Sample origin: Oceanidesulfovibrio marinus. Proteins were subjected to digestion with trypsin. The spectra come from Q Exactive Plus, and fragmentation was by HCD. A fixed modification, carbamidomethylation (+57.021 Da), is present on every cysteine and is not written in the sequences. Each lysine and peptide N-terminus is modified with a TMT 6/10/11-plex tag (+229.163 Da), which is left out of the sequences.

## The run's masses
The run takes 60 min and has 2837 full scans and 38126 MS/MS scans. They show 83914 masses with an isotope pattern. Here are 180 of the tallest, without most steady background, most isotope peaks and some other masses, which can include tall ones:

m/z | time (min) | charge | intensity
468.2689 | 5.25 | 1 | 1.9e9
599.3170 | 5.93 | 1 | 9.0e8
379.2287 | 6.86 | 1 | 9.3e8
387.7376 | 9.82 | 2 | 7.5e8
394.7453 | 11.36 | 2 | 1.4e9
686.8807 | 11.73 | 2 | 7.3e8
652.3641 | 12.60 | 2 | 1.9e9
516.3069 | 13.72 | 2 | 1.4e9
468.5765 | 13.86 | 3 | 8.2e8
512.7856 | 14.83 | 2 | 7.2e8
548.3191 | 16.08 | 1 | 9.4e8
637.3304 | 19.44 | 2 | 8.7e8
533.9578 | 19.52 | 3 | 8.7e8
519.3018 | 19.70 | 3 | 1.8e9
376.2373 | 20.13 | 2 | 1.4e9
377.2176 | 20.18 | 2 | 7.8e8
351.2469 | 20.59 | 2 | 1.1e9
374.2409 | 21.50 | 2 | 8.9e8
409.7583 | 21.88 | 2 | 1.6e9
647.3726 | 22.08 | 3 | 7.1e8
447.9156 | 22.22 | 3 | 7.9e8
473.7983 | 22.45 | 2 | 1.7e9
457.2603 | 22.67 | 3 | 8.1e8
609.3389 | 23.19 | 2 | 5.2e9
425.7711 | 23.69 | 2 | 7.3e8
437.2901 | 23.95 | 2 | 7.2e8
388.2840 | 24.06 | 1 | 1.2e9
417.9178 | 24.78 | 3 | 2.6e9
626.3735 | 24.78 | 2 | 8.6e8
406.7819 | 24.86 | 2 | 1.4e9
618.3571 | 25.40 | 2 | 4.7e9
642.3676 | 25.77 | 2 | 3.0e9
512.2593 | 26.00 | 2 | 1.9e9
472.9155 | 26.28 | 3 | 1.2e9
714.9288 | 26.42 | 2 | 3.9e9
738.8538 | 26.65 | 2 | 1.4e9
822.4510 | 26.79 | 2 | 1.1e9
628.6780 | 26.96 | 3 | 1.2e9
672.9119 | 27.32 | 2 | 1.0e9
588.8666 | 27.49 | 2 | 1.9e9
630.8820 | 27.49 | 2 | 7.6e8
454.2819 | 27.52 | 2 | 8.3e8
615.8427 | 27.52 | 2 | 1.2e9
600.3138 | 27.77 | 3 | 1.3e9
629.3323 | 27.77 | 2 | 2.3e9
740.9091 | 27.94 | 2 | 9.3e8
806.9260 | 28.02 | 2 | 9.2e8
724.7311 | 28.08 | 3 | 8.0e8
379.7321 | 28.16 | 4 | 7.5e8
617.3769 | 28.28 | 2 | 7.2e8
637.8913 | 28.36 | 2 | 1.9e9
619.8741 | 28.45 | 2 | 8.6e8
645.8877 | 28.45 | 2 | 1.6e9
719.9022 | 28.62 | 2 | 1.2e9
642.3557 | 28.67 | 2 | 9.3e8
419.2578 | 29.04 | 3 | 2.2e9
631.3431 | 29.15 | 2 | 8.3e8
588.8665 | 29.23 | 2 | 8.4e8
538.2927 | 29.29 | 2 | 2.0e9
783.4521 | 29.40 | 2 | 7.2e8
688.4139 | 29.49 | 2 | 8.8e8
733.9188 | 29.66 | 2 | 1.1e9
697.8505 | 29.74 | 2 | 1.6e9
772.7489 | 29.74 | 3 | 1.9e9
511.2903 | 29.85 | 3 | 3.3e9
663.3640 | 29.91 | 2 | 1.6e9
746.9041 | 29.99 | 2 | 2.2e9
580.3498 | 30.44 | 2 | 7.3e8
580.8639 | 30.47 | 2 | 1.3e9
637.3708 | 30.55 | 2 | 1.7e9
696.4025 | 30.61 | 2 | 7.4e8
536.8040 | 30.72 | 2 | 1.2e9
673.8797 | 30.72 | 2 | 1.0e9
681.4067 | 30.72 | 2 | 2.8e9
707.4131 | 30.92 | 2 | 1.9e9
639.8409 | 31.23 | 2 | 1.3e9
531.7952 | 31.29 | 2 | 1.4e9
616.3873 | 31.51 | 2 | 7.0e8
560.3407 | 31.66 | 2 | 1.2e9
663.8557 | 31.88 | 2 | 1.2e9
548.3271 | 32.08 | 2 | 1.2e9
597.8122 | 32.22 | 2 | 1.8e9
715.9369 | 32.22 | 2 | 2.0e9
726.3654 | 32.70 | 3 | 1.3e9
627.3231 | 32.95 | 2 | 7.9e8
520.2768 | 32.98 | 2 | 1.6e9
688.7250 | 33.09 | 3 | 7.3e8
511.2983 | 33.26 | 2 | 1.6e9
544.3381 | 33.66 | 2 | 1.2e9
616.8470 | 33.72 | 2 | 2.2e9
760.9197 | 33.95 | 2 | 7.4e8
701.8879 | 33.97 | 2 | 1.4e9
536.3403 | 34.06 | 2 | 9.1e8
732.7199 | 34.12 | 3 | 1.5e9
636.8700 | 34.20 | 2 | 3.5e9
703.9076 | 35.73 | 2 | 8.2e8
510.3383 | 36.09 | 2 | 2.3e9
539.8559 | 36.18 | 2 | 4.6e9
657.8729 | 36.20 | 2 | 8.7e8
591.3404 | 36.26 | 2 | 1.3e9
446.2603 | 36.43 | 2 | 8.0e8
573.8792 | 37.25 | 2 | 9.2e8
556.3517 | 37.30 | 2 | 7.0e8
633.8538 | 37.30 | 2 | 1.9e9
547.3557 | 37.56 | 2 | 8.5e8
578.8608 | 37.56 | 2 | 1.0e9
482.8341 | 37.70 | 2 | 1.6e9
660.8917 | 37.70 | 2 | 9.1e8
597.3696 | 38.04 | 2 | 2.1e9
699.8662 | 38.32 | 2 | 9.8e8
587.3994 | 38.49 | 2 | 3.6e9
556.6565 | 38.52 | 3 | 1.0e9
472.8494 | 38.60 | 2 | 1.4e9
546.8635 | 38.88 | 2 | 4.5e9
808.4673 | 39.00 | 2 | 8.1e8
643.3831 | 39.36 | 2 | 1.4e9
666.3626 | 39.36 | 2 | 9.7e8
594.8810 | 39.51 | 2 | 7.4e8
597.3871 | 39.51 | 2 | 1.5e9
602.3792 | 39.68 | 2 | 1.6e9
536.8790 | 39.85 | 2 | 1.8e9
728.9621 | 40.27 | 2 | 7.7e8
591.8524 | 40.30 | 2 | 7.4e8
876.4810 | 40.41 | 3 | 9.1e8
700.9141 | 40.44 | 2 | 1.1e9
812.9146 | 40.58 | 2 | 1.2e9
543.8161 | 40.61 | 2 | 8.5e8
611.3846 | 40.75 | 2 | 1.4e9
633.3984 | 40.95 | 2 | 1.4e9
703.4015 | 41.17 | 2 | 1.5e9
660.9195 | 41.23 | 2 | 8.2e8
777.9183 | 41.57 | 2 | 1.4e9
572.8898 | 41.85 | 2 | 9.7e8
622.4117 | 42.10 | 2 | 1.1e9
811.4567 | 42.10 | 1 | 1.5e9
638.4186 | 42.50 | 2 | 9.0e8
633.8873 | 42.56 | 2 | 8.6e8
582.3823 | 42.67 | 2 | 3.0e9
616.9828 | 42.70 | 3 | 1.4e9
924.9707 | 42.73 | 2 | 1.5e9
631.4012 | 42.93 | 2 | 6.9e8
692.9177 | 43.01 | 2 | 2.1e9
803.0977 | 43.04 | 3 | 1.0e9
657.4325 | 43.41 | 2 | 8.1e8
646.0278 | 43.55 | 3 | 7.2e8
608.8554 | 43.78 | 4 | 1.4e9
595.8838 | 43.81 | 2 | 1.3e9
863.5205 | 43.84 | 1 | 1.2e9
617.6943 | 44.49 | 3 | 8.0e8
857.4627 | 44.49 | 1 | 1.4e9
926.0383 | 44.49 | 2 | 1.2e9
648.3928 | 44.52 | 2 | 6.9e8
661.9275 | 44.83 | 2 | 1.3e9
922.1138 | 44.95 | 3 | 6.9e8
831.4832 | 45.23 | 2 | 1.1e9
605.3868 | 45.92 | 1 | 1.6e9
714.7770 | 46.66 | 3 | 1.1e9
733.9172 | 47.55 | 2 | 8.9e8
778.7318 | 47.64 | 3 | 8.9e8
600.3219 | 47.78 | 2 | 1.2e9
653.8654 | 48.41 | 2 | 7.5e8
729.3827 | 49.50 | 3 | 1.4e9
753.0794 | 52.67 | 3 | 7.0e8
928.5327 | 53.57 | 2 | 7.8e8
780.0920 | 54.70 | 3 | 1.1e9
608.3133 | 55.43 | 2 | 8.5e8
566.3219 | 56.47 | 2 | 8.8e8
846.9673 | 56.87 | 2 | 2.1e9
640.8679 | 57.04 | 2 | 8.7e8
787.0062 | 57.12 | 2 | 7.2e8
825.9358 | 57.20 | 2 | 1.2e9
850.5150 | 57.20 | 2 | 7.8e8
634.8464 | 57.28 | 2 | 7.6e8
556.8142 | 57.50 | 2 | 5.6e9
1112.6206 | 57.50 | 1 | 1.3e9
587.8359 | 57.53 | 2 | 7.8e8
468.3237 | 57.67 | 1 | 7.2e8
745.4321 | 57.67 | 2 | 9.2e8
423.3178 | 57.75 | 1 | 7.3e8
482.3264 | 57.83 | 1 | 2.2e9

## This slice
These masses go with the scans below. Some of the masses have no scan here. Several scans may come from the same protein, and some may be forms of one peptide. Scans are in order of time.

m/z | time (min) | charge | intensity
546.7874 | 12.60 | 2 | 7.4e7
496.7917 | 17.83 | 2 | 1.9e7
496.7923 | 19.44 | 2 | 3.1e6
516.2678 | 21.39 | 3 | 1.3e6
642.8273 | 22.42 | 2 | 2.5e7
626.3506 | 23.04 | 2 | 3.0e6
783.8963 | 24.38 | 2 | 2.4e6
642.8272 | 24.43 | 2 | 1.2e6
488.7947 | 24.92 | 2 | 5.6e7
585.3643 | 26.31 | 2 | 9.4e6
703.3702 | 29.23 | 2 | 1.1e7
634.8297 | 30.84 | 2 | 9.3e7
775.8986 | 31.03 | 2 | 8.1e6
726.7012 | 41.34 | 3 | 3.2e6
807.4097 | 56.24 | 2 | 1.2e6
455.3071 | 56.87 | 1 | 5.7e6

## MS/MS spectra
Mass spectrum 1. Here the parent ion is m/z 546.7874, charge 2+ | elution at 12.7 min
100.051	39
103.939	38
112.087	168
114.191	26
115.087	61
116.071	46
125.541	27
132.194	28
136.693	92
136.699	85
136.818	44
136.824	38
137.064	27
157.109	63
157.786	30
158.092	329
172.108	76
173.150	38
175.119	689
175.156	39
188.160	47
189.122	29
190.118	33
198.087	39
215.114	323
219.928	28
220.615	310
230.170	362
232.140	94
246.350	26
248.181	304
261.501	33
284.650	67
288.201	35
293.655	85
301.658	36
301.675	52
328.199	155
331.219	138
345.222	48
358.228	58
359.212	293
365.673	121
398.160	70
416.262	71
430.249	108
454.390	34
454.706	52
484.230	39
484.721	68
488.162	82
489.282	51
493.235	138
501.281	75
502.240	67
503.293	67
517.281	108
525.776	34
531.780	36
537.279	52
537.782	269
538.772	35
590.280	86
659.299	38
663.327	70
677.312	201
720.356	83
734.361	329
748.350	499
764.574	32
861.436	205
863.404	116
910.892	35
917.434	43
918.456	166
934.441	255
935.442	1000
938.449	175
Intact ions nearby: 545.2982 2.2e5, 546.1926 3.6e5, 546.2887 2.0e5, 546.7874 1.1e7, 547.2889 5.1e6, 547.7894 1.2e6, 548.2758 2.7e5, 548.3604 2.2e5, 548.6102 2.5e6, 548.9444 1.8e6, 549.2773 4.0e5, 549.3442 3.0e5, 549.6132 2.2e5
Peak identities: y(1) +R at 175.119 | y(2) +G at 232.140 | y(3) +L at 345.222 | y(4) +A at 416.262 | y(5) +S at 503.293 | y(6) +C at 663.327 | y(7) +A at 734.361 | b(1) +E at 359.212 | b(2) +A at 430.249 | b(3) +C at 590.280 | b(4) +S at 677.312 | b(5) +A at 748.350 | b(6) +L at 861.436 | b(7) +G at 918.456 | y(1)-H2O at 157.109 | y(1)-NH3 at 158.092 | y(2)-NH3 at 215.114 | y(3)-NH3 at 328.199 | b(4)-H2O at 659.299 | a(1) at 331.219 | a(5) at 720.356 | precursor-H2O^2 at 537.782 | imm R-NH3 at 112.087 | intact tag at 230.170
Candidates:
#1 EACSALGR - 99%

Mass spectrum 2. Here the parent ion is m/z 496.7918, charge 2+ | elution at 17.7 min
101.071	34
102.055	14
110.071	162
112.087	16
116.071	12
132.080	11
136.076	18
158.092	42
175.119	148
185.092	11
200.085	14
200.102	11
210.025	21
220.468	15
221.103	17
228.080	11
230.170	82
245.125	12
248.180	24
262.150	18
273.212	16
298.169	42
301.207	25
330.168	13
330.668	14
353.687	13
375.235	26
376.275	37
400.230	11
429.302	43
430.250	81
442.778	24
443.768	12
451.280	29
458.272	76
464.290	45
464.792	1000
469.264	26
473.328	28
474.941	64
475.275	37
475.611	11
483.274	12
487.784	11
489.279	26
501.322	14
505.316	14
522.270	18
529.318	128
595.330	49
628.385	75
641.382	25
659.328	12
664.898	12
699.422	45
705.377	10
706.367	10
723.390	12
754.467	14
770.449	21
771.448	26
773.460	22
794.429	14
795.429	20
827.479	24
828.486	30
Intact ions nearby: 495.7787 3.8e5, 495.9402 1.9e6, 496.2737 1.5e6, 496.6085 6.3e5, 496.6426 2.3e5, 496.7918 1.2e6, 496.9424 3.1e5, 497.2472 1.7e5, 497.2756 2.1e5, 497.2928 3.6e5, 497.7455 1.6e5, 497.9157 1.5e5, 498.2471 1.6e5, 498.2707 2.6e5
Peak identities: y(1) +R at 175.119 | b(1) +A at 301.207 | b(5) at 705.377 | y(1)-NH3 at 158.092 | b(5)-CH4SO at 641.382 | b(6)-CH4SO at 754.467 | a(1) at 273.212 | precursor-CH4SO^2 at 464.792 | precursor-H2O^2 at 487.784 | imm R-NH3 at 112.087 | intact tag at 230.170
Candidates:
#1 AM(ox)VTGLR - 90%
Further peaks fit a co-eluting peptide: AEVVAQHM(ox)ISR (3+, m/z 495.94): y(2) at 262.150 | y(3) at 375.235 | b(2) at 430.250 | y(4) at 522.270 | b(3) at 529.318 | b(4) at 628.385 | y(5) at 659.328 | b(5) at 699.422 | b(6) at 827.479

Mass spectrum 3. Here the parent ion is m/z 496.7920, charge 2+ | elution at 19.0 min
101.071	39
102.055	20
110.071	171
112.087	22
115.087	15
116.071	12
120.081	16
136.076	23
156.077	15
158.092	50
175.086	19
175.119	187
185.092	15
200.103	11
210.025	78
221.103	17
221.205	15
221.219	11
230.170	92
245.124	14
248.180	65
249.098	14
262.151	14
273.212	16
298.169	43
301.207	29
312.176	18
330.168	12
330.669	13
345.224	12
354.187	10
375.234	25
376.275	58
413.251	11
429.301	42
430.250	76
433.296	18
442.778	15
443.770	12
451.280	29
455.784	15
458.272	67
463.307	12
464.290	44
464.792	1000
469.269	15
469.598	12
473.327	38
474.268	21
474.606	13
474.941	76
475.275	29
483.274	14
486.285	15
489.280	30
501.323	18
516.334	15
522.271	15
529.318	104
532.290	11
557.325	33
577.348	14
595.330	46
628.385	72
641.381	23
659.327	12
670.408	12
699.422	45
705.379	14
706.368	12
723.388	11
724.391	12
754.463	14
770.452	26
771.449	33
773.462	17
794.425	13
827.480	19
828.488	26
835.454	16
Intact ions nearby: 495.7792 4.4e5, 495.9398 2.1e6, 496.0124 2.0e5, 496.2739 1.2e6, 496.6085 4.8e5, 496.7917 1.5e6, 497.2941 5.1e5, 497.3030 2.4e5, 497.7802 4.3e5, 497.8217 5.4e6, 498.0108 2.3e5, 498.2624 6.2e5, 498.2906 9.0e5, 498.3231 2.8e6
The same precursor as scan 2. Recurring here: scan 2's b(1), b(5) and y(1).
Peak identities: y(1) +R at 175.119 | y(3) +GL at 345.224 | b(1) +A at 301.207 | b(5) at 705.379 | y(1)-NH3 at 158.092 | b(5)-CH4SO at 641.381 | b(6)-CH4SO at 754.463 | a(1) at 273.212 | precursor-CH4SO^2 at 464.792 | imm R-NH3 at 112.087 | intact tag at 230.170
Candidates:
#1 AM(ox)VTGLR - 90%
Further peaks fit a co-eluting peptide: AEVVAQHM(ox)ISR (3+, m/z 495.94): y(2) at 262.151 | y(3) at 375.234 | b(2) at 430.250 | y(4) at 522.271 | b(3) at 529.318 | b(4) at 628.385 | y(5) at 659.327 | b(5) at 699.422 | b(6) at 827.480

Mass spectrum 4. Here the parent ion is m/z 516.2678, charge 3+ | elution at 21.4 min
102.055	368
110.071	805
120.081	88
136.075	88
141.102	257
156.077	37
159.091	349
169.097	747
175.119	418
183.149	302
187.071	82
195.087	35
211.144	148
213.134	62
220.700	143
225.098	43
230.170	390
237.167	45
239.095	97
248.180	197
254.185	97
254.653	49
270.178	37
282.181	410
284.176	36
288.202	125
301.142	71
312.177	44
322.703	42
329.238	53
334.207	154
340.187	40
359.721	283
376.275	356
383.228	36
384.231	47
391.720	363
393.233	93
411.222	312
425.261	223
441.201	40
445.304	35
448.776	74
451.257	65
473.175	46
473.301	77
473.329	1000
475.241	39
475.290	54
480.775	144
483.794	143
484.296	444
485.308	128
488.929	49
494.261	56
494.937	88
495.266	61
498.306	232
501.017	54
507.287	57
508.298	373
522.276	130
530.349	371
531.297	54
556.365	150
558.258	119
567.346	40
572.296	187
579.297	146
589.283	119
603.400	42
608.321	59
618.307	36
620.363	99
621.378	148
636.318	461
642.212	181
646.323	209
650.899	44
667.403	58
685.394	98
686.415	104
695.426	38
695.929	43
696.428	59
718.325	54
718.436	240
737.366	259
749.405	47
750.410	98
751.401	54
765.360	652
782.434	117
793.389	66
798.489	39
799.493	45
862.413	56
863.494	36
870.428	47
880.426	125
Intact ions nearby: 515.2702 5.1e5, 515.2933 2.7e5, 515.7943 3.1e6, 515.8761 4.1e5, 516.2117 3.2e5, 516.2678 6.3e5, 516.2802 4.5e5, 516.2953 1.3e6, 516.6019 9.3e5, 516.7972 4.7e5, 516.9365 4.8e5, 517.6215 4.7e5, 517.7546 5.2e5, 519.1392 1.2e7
Peak identities: y(1) +R at 175.119 | y(2) +I at 288.202 | y(3) +H at 425.261 | y(3)^2 at 213.134 | y(4) +M(ox) at 572.296 | y(6) +PL at 782.434 | y(6)^2 at 391.720 | b(1) +Y at 393.233 | b(2) +E at 522.276 | b(3) +G at 579.297 | b(4) +G at 636.318 | b(5) +E at 765.360 | b(6) +P at 862.413 | y(4)-CH4SO at 508.298 | y(5)-CH4SO at 621.378 | y(6)-CH4SO at 718.436 | y(6)-CH4SO^2 at 359.721 | b(4)-H2O at 618.307 | a(4) at 608.321 | a(5) at 737.366 | precursor-CH4SO^3 at 494.937 | int EPL at 340.187 | imm E at 102.055 | imm H at 110.071 | imm Y at 136.075 | intact tag at 230.170
Candidates:
#1 YEGGEPLM(ox)HIR - 99%
Further peaks fit a co-eluting peptide: VSDDFSHGPK (3+, m/z 516.28): y(1) at 376.275 | y(2) at 473.329 | y(3) at 530.349 | b(3) at 531.297 | b(4) at 646.323 | b(5) at 793.389 | b(6) at 880.426

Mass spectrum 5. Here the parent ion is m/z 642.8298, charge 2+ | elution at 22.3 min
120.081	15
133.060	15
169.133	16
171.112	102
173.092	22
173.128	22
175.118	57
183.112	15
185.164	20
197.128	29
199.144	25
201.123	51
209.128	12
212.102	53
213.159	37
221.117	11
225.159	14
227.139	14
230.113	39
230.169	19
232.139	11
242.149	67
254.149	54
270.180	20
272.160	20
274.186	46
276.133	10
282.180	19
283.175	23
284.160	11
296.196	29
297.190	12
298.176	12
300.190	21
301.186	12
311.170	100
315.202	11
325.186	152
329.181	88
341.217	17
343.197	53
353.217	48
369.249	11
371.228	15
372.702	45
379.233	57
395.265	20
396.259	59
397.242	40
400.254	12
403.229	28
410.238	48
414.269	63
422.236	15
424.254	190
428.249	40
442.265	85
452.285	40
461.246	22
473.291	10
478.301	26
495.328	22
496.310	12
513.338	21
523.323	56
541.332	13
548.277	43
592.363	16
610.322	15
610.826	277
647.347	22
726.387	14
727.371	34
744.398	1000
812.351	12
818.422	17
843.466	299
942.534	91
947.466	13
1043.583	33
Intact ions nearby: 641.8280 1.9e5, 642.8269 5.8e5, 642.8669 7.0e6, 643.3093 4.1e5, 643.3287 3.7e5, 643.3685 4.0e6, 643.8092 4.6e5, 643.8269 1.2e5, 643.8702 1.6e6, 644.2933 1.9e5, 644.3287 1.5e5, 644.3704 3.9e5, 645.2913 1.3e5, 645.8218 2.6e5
Peak identities: y(1) +R at 175.118 | y(2) +V at 274.186 | y(3) +E at 403.229 | y(6) +FM(ox)D at 812.351 | b(3) +TAA at 473.291 | b(6)-CH4SO at 818.422 | b(7)-CH4SO at 947.466 | precursor-CH4SO^2 at 610.826 | imm F at 120.081 | intact tag at 230.169
Candidates:
#1 TAAFM(ox)DEVR - 90%

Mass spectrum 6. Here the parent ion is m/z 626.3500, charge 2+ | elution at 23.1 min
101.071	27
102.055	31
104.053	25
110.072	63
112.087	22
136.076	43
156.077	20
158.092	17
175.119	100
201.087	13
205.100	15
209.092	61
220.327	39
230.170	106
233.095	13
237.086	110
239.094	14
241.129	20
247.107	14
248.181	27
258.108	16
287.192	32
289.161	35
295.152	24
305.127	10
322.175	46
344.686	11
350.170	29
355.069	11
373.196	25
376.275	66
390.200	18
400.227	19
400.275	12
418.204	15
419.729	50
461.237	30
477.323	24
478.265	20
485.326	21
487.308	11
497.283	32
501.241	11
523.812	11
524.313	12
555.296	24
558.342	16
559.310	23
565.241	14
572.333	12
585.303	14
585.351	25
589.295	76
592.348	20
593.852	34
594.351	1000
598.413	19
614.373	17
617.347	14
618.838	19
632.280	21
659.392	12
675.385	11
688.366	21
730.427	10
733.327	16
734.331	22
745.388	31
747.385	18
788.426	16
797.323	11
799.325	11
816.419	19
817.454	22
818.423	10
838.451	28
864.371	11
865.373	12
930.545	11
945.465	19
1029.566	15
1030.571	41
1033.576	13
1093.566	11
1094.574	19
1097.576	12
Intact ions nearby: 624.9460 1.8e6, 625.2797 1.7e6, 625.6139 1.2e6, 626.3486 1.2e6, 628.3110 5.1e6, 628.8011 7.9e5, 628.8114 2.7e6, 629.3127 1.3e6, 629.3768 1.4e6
Peak identities: y(1) +R at 175.119 | b(1) +G at 287.192 | b(2) +L at 400.275 | b(3) +S at 487.308 | b(4) +A at 558.342 | b(5) +T at 659.392 | b(6) +A at 730.427 | b(7) +S at 817.454 | b(8) +L at 930.545 | y(1)-NH3 at 158.092 | y(2)-NH3 at 305.127 | y(7)-H2O at 747.385 | y(8)-CH4SO at 788.426 | precursor-CH4SO^2 at 594.351 | precursor-H2O^2 at 617.347 | imm M at 104.053 | imm R-NH3 at 112.087 | intact tag at 230.170
Candidates:
#1 GLSATASLM(ox)R - 90%

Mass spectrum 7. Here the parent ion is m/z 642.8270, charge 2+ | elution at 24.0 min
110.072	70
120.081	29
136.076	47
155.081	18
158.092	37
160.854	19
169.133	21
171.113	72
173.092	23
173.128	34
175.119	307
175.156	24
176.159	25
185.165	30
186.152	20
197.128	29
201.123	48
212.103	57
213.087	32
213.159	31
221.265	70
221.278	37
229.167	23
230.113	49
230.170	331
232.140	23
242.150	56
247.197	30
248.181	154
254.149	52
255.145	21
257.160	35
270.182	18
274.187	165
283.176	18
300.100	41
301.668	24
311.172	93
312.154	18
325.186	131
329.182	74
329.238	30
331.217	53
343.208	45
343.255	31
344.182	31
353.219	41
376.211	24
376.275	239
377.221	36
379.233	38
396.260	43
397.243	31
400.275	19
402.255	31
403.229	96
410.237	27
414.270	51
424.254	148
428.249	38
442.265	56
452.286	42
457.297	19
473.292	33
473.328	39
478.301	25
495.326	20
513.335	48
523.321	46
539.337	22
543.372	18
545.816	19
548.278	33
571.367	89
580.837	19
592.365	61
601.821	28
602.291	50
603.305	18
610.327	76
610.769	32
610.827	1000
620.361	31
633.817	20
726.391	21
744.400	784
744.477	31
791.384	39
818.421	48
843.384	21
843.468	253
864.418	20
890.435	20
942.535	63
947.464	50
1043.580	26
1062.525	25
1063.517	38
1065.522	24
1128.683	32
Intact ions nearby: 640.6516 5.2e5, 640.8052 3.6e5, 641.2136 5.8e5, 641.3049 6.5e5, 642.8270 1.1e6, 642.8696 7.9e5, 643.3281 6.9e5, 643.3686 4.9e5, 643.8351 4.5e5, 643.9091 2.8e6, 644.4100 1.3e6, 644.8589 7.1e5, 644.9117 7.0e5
Same precursor as scan 5, but 2 min later. Recurring here: that scan's b(3), y(1), y(2) and y(3).
Peak identities: y(1) +R at 175.119 | y(2) +V at 274.187 | y(3) +E at 403.229 | b(1) +T at 331.217 | b(2) +A at 402.255 | b(3) +A at 473.292 | b(4) +F at 620.361 | y(1)-NH3 at 158.092 | y(2)-NH3 at 257.160 | y(8)-CH4SO at 890.435 | b(6)-CH4SO at 818.421 | b(6)-H2O at 864.418 | b(7)-CH4SO at 947.464 | a(4) at 592.365 | precursor-CH4SO^2 at 610.827 | precursor-H2O^2 at 633.817 | imm F at 120.081 | intact tag at 230.170
Candidates:
#1 TAAFM(ox)DEVR - 90%

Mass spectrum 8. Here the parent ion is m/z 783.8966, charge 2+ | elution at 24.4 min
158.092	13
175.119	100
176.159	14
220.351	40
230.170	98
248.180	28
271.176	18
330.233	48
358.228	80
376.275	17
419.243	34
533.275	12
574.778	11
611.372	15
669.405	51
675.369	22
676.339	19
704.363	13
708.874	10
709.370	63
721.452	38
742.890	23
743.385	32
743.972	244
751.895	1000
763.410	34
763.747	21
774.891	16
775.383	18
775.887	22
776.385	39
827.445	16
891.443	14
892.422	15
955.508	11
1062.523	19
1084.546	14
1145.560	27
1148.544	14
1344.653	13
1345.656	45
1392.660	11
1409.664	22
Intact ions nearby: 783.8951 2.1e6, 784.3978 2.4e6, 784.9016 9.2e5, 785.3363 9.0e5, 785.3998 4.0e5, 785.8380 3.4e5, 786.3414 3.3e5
Peak identities: y(1) +R at 175.119 | y(3) +ML at 419.243 | y(5) +QE at 676.339 | y(7) +SE at 892.422 | y(9) +GI at 1062.523 | b(1) +Q at 358.228 | b(4) +M(ox)GI at 675.369 | b(6) +SE at 891.443 | b(8) +QE at 1148.544 | b(10) +ML at 1392.660 | y(1)-NH3 at 158.092 | y(2)-NH3 at 271.176 | y(10)-CH4SO at 1145.560 | b(4)-CH4SO at 611.372 | b(6)-CH4SO at 827.445 | b(7)-CH4SO at 955.508 | b(8)-CH4SO at 1084.546 | a(1) at 330.233 | precursor-CH4SO^2 at 751.895 | precursor-H2O^2 at 774.891 | precursor-NH3^2 at 775.383 | intact tag at 230.170 | precursor-NH3^2 iso1 at 775.887 | precursor-NH3^2 iso2 at 776.385
Candidates:
#1 QM(ox)GISEQEMLR - 99%

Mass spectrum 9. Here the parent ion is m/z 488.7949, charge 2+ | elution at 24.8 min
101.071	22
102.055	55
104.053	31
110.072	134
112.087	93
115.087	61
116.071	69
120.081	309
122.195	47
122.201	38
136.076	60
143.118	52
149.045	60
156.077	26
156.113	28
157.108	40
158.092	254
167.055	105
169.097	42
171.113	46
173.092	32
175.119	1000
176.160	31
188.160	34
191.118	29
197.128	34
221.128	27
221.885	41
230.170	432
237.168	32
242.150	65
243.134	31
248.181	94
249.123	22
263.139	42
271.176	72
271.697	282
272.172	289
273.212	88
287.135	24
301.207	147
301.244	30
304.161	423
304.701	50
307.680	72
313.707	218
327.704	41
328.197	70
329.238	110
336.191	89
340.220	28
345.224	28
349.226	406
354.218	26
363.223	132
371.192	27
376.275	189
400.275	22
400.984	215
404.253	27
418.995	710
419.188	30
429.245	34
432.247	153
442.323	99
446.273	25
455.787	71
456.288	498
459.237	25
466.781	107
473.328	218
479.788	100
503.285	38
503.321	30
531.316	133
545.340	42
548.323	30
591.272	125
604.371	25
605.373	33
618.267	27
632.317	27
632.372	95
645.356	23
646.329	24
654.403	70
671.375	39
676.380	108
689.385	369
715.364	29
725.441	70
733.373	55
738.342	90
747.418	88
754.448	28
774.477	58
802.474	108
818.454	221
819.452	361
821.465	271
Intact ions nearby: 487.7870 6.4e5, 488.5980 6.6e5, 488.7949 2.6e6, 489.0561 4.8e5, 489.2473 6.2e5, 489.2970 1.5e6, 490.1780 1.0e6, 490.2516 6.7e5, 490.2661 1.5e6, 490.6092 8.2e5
Relative to scan 2, the neutral mass is about 15.99 Da lighter. The peaks in common include that scan's b(1) and y(1). Shifted by that mass: that scan's b(5) to 689.385.
Peak identities: y(1) +R at 175.119 | y(3) +GL at 345.224 | y(4) +T at 446.273 | y(5) +V at 545.340 | y(6) +M at 676.380 | b(1) +A at 301.207 | b(2) +M at 432.247 | b(3) +V at 531.316 | b(5) +TG at 689.385 | b(6) +L at 802.474 | y(1)-H2O at 157.108 | y(1)-NH3 at 158.092 | y(2)-NH3 at 271.176 | y(3)-NH3 at 328.197 | y(4)-NH3 at 429.245 | b(5)-H2O at 671.375 | a(1) at 273.212 | a(2) at 404.253 | a(3) at 503.321 | a(6) at 774.477 | precursor-H2O^2 at 479.788 | imm M at 104.053 | imm R-NH3 at 112.087 | intact tag at 230.170
Candidates:
#1 AMVTGLR - 99%

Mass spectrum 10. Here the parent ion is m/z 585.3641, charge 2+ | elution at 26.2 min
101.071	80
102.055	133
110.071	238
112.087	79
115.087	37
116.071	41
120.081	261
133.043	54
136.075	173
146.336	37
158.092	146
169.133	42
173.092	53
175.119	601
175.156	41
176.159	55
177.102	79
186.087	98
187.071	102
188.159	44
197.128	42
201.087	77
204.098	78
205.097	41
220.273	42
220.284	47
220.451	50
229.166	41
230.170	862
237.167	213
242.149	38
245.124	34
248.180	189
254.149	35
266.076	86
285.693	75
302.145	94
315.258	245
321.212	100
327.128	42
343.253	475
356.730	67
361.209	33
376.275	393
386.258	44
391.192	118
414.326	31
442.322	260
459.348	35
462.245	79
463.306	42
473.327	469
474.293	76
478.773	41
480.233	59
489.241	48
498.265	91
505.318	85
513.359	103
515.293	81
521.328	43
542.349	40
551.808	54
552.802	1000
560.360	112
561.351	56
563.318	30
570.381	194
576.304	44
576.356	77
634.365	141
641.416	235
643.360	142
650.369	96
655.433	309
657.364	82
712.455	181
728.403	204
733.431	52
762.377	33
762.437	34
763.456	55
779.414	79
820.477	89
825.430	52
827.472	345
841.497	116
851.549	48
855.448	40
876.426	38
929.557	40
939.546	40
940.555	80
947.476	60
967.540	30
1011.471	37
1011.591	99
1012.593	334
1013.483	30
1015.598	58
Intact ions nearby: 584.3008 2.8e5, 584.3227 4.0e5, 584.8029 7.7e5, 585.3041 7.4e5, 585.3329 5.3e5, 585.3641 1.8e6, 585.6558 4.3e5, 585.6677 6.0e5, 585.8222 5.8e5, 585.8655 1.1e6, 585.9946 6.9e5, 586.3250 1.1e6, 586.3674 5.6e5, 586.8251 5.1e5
Peak identities: y(1) +R at 175.119 | y(5) at 515.293 | y(7) +AA at 657.364 | y(8) +A at 728.403 | y(9) +V at 827.472 | b(1) +I at 343.253 | b(2) +V at 442.322 | b(3) +A at 513.359 | b(5) +AA at 655.433 | b(7) +PV at 851.549 | y(1)-NH3 at 158.092 | y(2)-NH3 at 245.124 | y(3)-NH3 at 302.145 | y(5)-NH3 at 498.265 | a(1) at 315.258 | a(2) at 414.326 | precursor-H2O^2 at 576.356 | int VAA at 242.149 | int PVG at 254.149 | imm R-NH3 at 112.087 | intact tag at 230.170
Candidates:
#1 IVAAAPVGSR - 99%

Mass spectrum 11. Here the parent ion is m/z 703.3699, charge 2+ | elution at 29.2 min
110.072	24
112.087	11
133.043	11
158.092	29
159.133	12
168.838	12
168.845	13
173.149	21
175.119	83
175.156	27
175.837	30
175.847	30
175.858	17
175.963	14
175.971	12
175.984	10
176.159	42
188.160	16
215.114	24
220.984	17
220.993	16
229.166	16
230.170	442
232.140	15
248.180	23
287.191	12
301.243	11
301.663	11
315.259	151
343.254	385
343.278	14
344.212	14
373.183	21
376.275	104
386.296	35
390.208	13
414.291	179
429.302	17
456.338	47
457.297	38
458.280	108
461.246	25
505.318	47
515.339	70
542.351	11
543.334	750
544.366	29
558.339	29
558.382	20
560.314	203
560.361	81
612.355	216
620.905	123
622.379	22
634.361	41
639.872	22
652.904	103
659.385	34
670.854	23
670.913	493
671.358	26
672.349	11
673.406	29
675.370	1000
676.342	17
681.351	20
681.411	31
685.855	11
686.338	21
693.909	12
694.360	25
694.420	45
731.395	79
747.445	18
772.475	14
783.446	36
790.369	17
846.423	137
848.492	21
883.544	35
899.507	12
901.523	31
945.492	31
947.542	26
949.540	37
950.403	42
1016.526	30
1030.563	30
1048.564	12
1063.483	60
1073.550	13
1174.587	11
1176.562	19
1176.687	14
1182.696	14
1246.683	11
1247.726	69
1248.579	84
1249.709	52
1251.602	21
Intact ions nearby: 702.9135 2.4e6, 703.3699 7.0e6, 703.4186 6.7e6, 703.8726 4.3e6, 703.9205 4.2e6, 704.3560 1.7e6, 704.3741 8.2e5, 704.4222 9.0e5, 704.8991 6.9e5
Peak identities: y(1) +R at 175.119 | y(2) +G at 232.140 | y(4) +GT at 390.208 | y(5) +A at 461.246 | y(6) +V at 560.314 | y(8) +DD at 790.369 | y(9) +C at 950.403 | y(10) +L at 1063.483 | b(1) +L at 343.254 | b(2) +L at 456.338 | b(4) +CD at 731.395 | b(5) +D at 846.423 | b(6) +V at 945.492 | b(7) +A at 1016.526 | b(8) +G at 1073.550 | b(9) +T at 1174.587 | y(1)-NH3 at 158.092 | y(2)-NH3 at 215.114 | y(4)-NH3 at 373.183 | a(1) at 315.259 | precursor-H2O^2 at 694.360 | imm R-NH3 at 112.087 | imm C(cam) at 133.043 | intact tag at 230.170
Candidates:
#1 LLCDDVAGTGR - 99%
Further peaks fit a co-eluting peptide: GGLTTIEEK (2+, m/z 703.42): b(2) at 344.212 | y(1) at 376.275 | b(3) at 457.297 | y(2) at 505.318 | y(3) at 634.361 | y(4) at 747.445 | b(6) at 772.475 | y(5) at 848.492 | b(7) at 901.523 | y(6) at 949.540 | b(8) at 1030.563

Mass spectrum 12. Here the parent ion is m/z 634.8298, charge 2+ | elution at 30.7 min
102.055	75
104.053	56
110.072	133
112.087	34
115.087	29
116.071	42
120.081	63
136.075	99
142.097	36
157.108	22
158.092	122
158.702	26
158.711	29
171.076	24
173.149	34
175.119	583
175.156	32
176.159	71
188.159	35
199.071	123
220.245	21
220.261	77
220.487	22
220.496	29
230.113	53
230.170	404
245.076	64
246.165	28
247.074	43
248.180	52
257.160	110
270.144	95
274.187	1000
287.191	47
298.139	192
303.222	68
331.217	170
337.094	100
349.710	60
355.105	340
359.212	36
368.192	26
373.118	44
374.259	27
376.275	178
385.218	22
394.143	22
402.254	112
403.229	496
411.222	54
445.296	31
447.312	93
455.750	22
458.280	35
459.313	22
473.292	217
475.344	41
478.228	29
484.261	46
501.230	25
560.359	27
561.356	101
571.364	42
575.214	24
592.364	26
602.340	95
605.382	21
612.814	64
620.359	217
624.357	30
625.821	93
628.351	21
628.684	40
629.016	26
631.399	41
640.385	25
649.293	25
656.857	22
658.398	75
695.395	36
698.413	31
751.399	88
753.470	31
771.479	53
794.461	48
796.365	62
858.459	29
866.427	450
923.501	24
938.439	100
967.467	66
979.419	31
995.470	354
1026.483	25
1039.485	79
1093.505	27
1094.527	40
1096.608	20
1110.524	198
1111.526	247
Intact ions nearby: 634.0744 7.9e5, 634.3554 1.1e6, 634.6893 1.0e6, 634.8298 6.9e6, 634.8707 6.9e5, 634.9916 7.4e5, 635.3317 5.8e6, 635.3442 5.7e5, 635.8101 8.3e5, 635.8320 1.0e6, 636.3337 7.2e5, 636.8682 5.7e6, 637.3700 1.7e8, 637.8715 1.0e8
Compared with scan 7, the neutral mass is about 15.99 Da lighter. Recurring here: scan 7's b(1), b(2), b(3), b(4), y(1), y(2) and y(3).
Peak identities: y(1) +R at 175.119 | y(2) +V at 274.187 | y(3) +E at 403.229 | y(5) +MD at 649.293 | y(6) +F at 796.365 | y(8) +AA at 938.439 | b(1) +T at 331.217 | b(2) +A at 402.254 | b(3) +A at 473.292 | b(4) +F at 620.359 | b(5) +M at 751.399 | b(6) +D at 866.427 | b(7) +E at 995.470 | b(8) +V at 1094.527 | y(1)-H2O at 157.108 | y(1)-NH3 at 158.092 | y(2)-NH3 at 257.160 | y(3)-H2O at 385.218 | y(4)-NH3 at 501.230 | a(1) at 303.222 | a(2) at 374.259 | a(3) at 445.296 | a(4) at 592.364 | precursor-H2O^2 at 625.821 | int DE at 245.076 | int MD at 247.074 | int FMD at 394.143 | imm E at 102.055 | imm M at 104.053 | imm R-NH3 at 112.087 | imm F at 120.081 | intact tag at 230.170
Candidates:
#1 TAAFMDEVR - 99%

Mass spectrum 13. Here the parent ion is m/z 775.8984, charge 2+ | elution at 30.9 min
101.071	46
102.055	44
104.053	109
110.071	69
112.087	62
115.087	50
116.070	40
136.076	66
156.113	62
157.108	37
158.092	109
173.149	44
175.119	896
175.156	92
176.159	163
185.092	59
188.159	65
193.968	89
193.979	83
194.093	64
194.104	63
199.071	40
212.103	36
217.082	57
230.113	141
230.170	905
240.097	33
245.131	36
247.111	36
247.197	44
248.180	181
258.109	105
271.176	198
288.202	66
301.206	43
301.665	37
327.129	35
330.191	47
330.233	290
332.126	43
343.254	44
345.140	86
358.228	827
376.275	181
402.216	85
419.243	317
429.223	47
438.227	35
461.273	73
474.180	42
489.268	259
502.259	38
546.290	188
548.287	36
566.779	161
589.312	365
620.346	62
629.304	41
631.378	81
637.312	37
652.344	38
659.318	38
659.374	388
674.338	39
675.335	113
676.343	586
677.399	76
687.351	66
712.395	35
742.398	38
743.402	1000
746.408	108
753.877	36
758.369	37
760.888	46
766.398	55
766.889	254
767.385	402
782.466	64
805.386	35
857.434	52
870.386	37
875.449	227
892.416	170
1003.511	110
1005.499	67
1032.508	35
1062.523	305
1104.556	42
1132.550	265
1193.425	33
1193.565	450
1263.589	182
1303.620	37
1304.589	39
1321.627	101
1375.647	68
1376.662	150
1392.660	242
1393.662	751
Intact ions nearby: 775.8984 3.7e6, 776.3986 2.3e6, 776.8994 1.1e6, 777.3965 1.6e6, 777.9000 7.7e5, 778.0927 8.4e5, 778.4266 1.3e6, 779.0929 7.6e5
Relative to scan 8, this peptide measures about 16.00 Da lighter. Recurring here: that scan's b(1), y(1), y(3), y(5), y(7) and y(9). Moved by the same mass: that scan's b(4) to 659.374, b(6) to 875.449, b(8) to 1132.550, b(10) to 1376.662.
Peak identities: y(1) +R at 175.119 | y(2) +L at 288.202 | y(3) +M at 419.243 | y(4) +E at 548.287 | y(5) +Q at 676.343 | y(6) +E at 805.386 | y(7) +S at 892.416 | y(8) +I at 1005.499 | y(9) +G at 1062.523 | y(10) +M at 1193.565 | b(1) +Q at 358.228 | b(2) +M at 489.268 | b(3) +G at 546.290 | b(4) +I at 659.374 | b(5) +S at 746.408 | b(6) +E at 875.449 | b(7) +Q at 1003.511 | b(8) +E at 1132.550 | b(9) +M at 1263.589 | b(10) +L at 1376.662 | y(1)-H2O at 157.108 | y(1)-NH3 at 158.092 | y(2)-NH3 at 271.176 | y(3)-NH3 at 402.216 | y(5)-NH3 at 659.318 | b(6)-H2O at 857.434 | a(1) at 330.233 | a(2) at 461.273 | a(4) at 631.378 | a(8) at 1104.556 | precursor-H2O^2 at 766.889 | precursor-NH3^2 at 767.385 | int SE-H2O at 199.071 | int SE at 217.082 | int EQ-CO at 230.113 | int EQ-H2O at 240.097 | int ML at 245.131 | int EQ at 258.109 | int SEQ-H2O at 327.129 | int SEQ at 345.140 | int SEQE at 474.180 | imm Q at 101.071 | imm E at 102.055 | imm M at 104.053 | imm R-NH3 at 112.087 | intact tag at 230.170
Candidates:
#1 QMGISEQEMLR - 99%

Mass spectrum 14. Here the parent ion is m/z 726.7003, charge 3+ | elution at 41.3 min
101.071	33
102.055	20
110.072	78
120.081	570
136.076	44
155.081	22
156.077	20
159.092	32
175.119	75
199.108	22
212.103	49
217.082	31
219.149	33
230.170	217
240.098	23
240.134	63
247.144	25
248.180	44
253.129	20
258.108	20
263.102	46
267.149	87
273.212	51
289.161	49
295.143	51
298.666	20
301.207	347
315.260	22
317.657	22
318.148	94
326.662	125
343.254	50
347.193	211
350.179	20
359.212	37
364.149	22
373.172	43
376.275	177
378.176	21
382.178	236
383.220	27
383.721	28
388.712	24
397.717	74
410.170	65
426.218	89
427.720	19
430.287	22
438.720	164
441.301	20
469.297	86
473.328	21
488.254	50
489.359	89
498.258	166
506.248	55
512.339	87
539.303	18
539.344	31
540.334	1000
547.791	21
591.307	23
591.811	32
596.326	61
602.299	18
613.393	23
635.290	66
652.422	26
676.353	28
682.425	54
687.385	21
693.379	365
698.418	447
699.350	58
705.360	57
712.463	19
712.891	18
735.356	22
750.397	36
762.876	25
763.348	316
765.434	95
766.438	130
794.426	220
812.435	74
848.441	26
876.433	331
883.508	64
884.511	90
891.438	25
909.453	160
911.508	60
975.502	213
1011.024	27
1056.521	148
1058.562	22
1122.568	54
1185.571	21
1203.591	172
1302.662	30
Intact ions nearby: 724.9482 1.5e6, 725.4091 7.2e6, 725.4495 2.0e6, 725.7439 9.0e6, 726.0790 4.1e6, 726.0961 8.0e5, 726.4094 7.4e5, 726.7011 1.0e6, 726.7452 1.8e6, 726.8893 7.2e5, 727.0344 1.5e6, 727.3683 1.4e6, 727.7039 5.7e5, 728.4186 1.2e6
Peak identities: y(1) +R at 175.119 | y(2) +N at 289.161 | y(3) +H at 426.218 | y(4) +L at 539.303 | y(5) +G at 596.326 | y(5)^2 at 298.666 | y(6) +P at 693.379 | y(6)^2 at 347.193 | y(7) +T at 794.426 | y(7)^2 at 397.717 | y(8) +D at 909.453 | y(9) +F at 1056.521 | y(10) +F at 1203.591 | y(10)^2 at 602.299 | y(11) +V at 1302.662 | b(1) +E at 359.212 | b(2) +M(ox) at 506.248 | b(3) +E at 635.290 | b(4) +Q at 763.348 | b(5) +L at 876.433 | b(6) +V at 975.502 | b(7) +F at 1122.568 | y(6)-NH3 at 676.353 | y(7)-H2O^2 at 388.712 | y(8)-H2O at 891.438 | y(10)-H2O at 1185.571 | b(4)-CH4SO at 699.350 | b(5)-CH4SO at 812.435 | b(6)-CH4SO at 911.508 | a(4) at 735.356 | a(5) at 848.441 | int FDT at 364.149 | int FFD at 410.170 | imm Q at 101.071 | imm E at 102.055 | imm H at 110.072 | imm F at 120.081 | intact tag at 230.170
Candidates:
#1 EM(ox)EQLVFFDTPGLHNR - 99%

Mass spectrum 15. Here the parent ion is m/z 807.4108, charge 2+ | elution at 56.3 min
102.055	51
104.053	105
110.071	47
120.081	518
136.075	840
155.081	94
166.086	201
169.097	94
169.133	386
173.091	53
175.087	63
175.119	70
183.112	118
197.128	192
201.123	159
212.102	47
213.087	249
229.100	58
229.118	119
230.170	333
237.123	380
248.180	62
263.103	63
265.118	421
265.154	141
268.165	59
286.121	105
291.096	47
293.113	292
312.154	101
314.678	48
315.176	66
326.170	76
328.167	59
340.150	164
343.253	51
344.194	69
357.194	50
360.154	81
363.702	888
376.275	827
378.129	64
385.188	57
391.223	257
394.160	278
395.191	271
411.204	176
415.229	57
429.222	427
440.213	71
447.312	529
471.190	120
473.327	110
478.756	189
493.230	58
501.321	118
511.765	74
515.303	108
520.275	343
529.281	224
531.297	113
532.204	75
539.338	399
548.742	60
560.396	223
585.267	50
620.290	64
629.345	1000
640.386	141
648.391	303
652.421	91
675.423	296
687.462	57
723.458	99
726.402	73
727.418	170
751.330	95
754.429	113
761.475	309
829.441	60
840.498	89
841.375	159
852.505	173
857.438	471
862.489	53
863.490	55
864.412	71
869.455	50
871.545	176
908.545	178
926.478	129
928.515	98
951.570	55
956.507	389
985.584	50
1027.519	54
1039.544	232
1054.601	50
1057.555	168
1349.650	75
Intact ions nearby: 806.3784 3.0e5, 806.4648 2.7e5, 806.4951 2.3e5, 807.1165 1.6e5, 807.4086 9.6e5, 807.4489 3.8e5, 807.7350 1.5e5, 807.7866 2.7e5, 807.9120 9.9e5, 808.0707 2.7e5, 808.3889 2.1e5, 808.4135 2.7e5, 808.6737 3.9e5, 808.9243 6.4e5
Peak identities: y(1) +F at 166.086 | y(2) +V at 265.154 | b(3) +DGL at 515.303 | b(4) +N at 629.345 | b(5) +P at 726.402 | b(6) +M at 857.438 | b(7) +V at 956.507 | b(8) +T at 1057.555 | b(10) +YE at 1349.650 | b(8)-H2O at 1039.544 | a(6) at 829.441 | a(7) at 928.515 | int PMV at 328.167 | int TYE at 394.160 | int VTYE at 493.230 | imm E at 102.055 | imm M at 104.053 | imm F at 120.081 | imm Y at 136.075 | intact tag at 230.170
Candidates:
#1 DGLNPMVTYEVF - 99%

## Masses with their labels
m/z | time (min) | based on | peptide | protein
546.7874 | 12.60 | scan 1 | EACSALGR | Phosphoribosyltransferase (A0ABX6NEH8)
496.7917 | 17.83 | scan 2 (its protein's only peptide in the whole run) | AM(ox)VTGLR | Probable membrane transporter protein (A0A6P1ZDS7) (rests on one peptide)
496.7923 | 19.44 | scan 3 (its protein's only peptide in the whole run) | AM(ox)VTGLR | Probable membrane transporter protein (A0A6P1ZDS7) (rests on one peptide)
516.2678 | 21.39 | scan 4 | YEGGEPLM(ox)HIR | Nicotinate phosphoribosyltransferase (A0A6P1ZCP4)
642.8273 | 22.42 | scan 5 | TAAFM(ox)DEVR | era
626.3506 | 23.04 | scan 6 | GLSATASLM(ox)R | HAMP domain-containing protein (A0ABX6NE57)
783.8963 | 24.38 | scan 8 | QM(ox)GISEQEMLR | Phosphoribosyltransferase (A0ABX6NEH8)
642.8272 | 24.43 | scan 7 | TAAFM(ox)DEVR | era
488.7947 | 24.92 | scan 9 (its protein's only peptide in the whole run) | AMVTGLR | Probable membrane transporter protein (A0A6P1ZDS7) (rests on one peptide)
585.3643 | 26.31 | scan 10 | IVAAAPVGSR | Phosphoribosyltransferase (A0ABX6NEH8)
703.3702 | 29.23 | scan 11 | LLCDDVAGTGR | HAMP domain-containing protein (A0ABX6NE57)
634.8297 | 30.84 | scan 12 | TAAFMDEVR | era
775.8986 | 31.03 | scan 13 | QMGISEQEMLR | Phosphoribosyltransferase (A0ABX6NEH8)
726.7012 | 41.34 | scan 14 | EM(ox)EQLVFFDTPGLHNR | era
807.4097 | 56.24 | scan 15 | DGLNPMVTYEVF | Nicotinate phosphoribosyltransferase (A0A6P1ZCP4)
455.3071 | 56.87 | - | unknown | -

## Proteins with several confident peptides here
- Scans 1, 8, 10 and 13: 3 peptides of Phosphoribosyltransferase (E8L03_08765, A0ABX6NEH8). These scans cover residues 86-96 and 154-171 of its 210 residues.
- Scans 4 and 15: 2 peptides of Nicotinate phosphoribosyltransferase (DQK91_17175, A0A6P1ZCP4). These scans cover residues 28-39 and 80-90 of its 373 residues.
- Scans 5, 7, 12 and 14: 2 peptides of GTPase Era (era, A0A6P1ZP37). These scans cover residues 59-74 and 109-117 of its 310 residues.
- Scans 6 and 11: 2 peptides of HAMP domain-containing protein (E8L03_06465, A0ABX6NE57). These scans cover residues 163-172 and 580-590 of its 725 residues.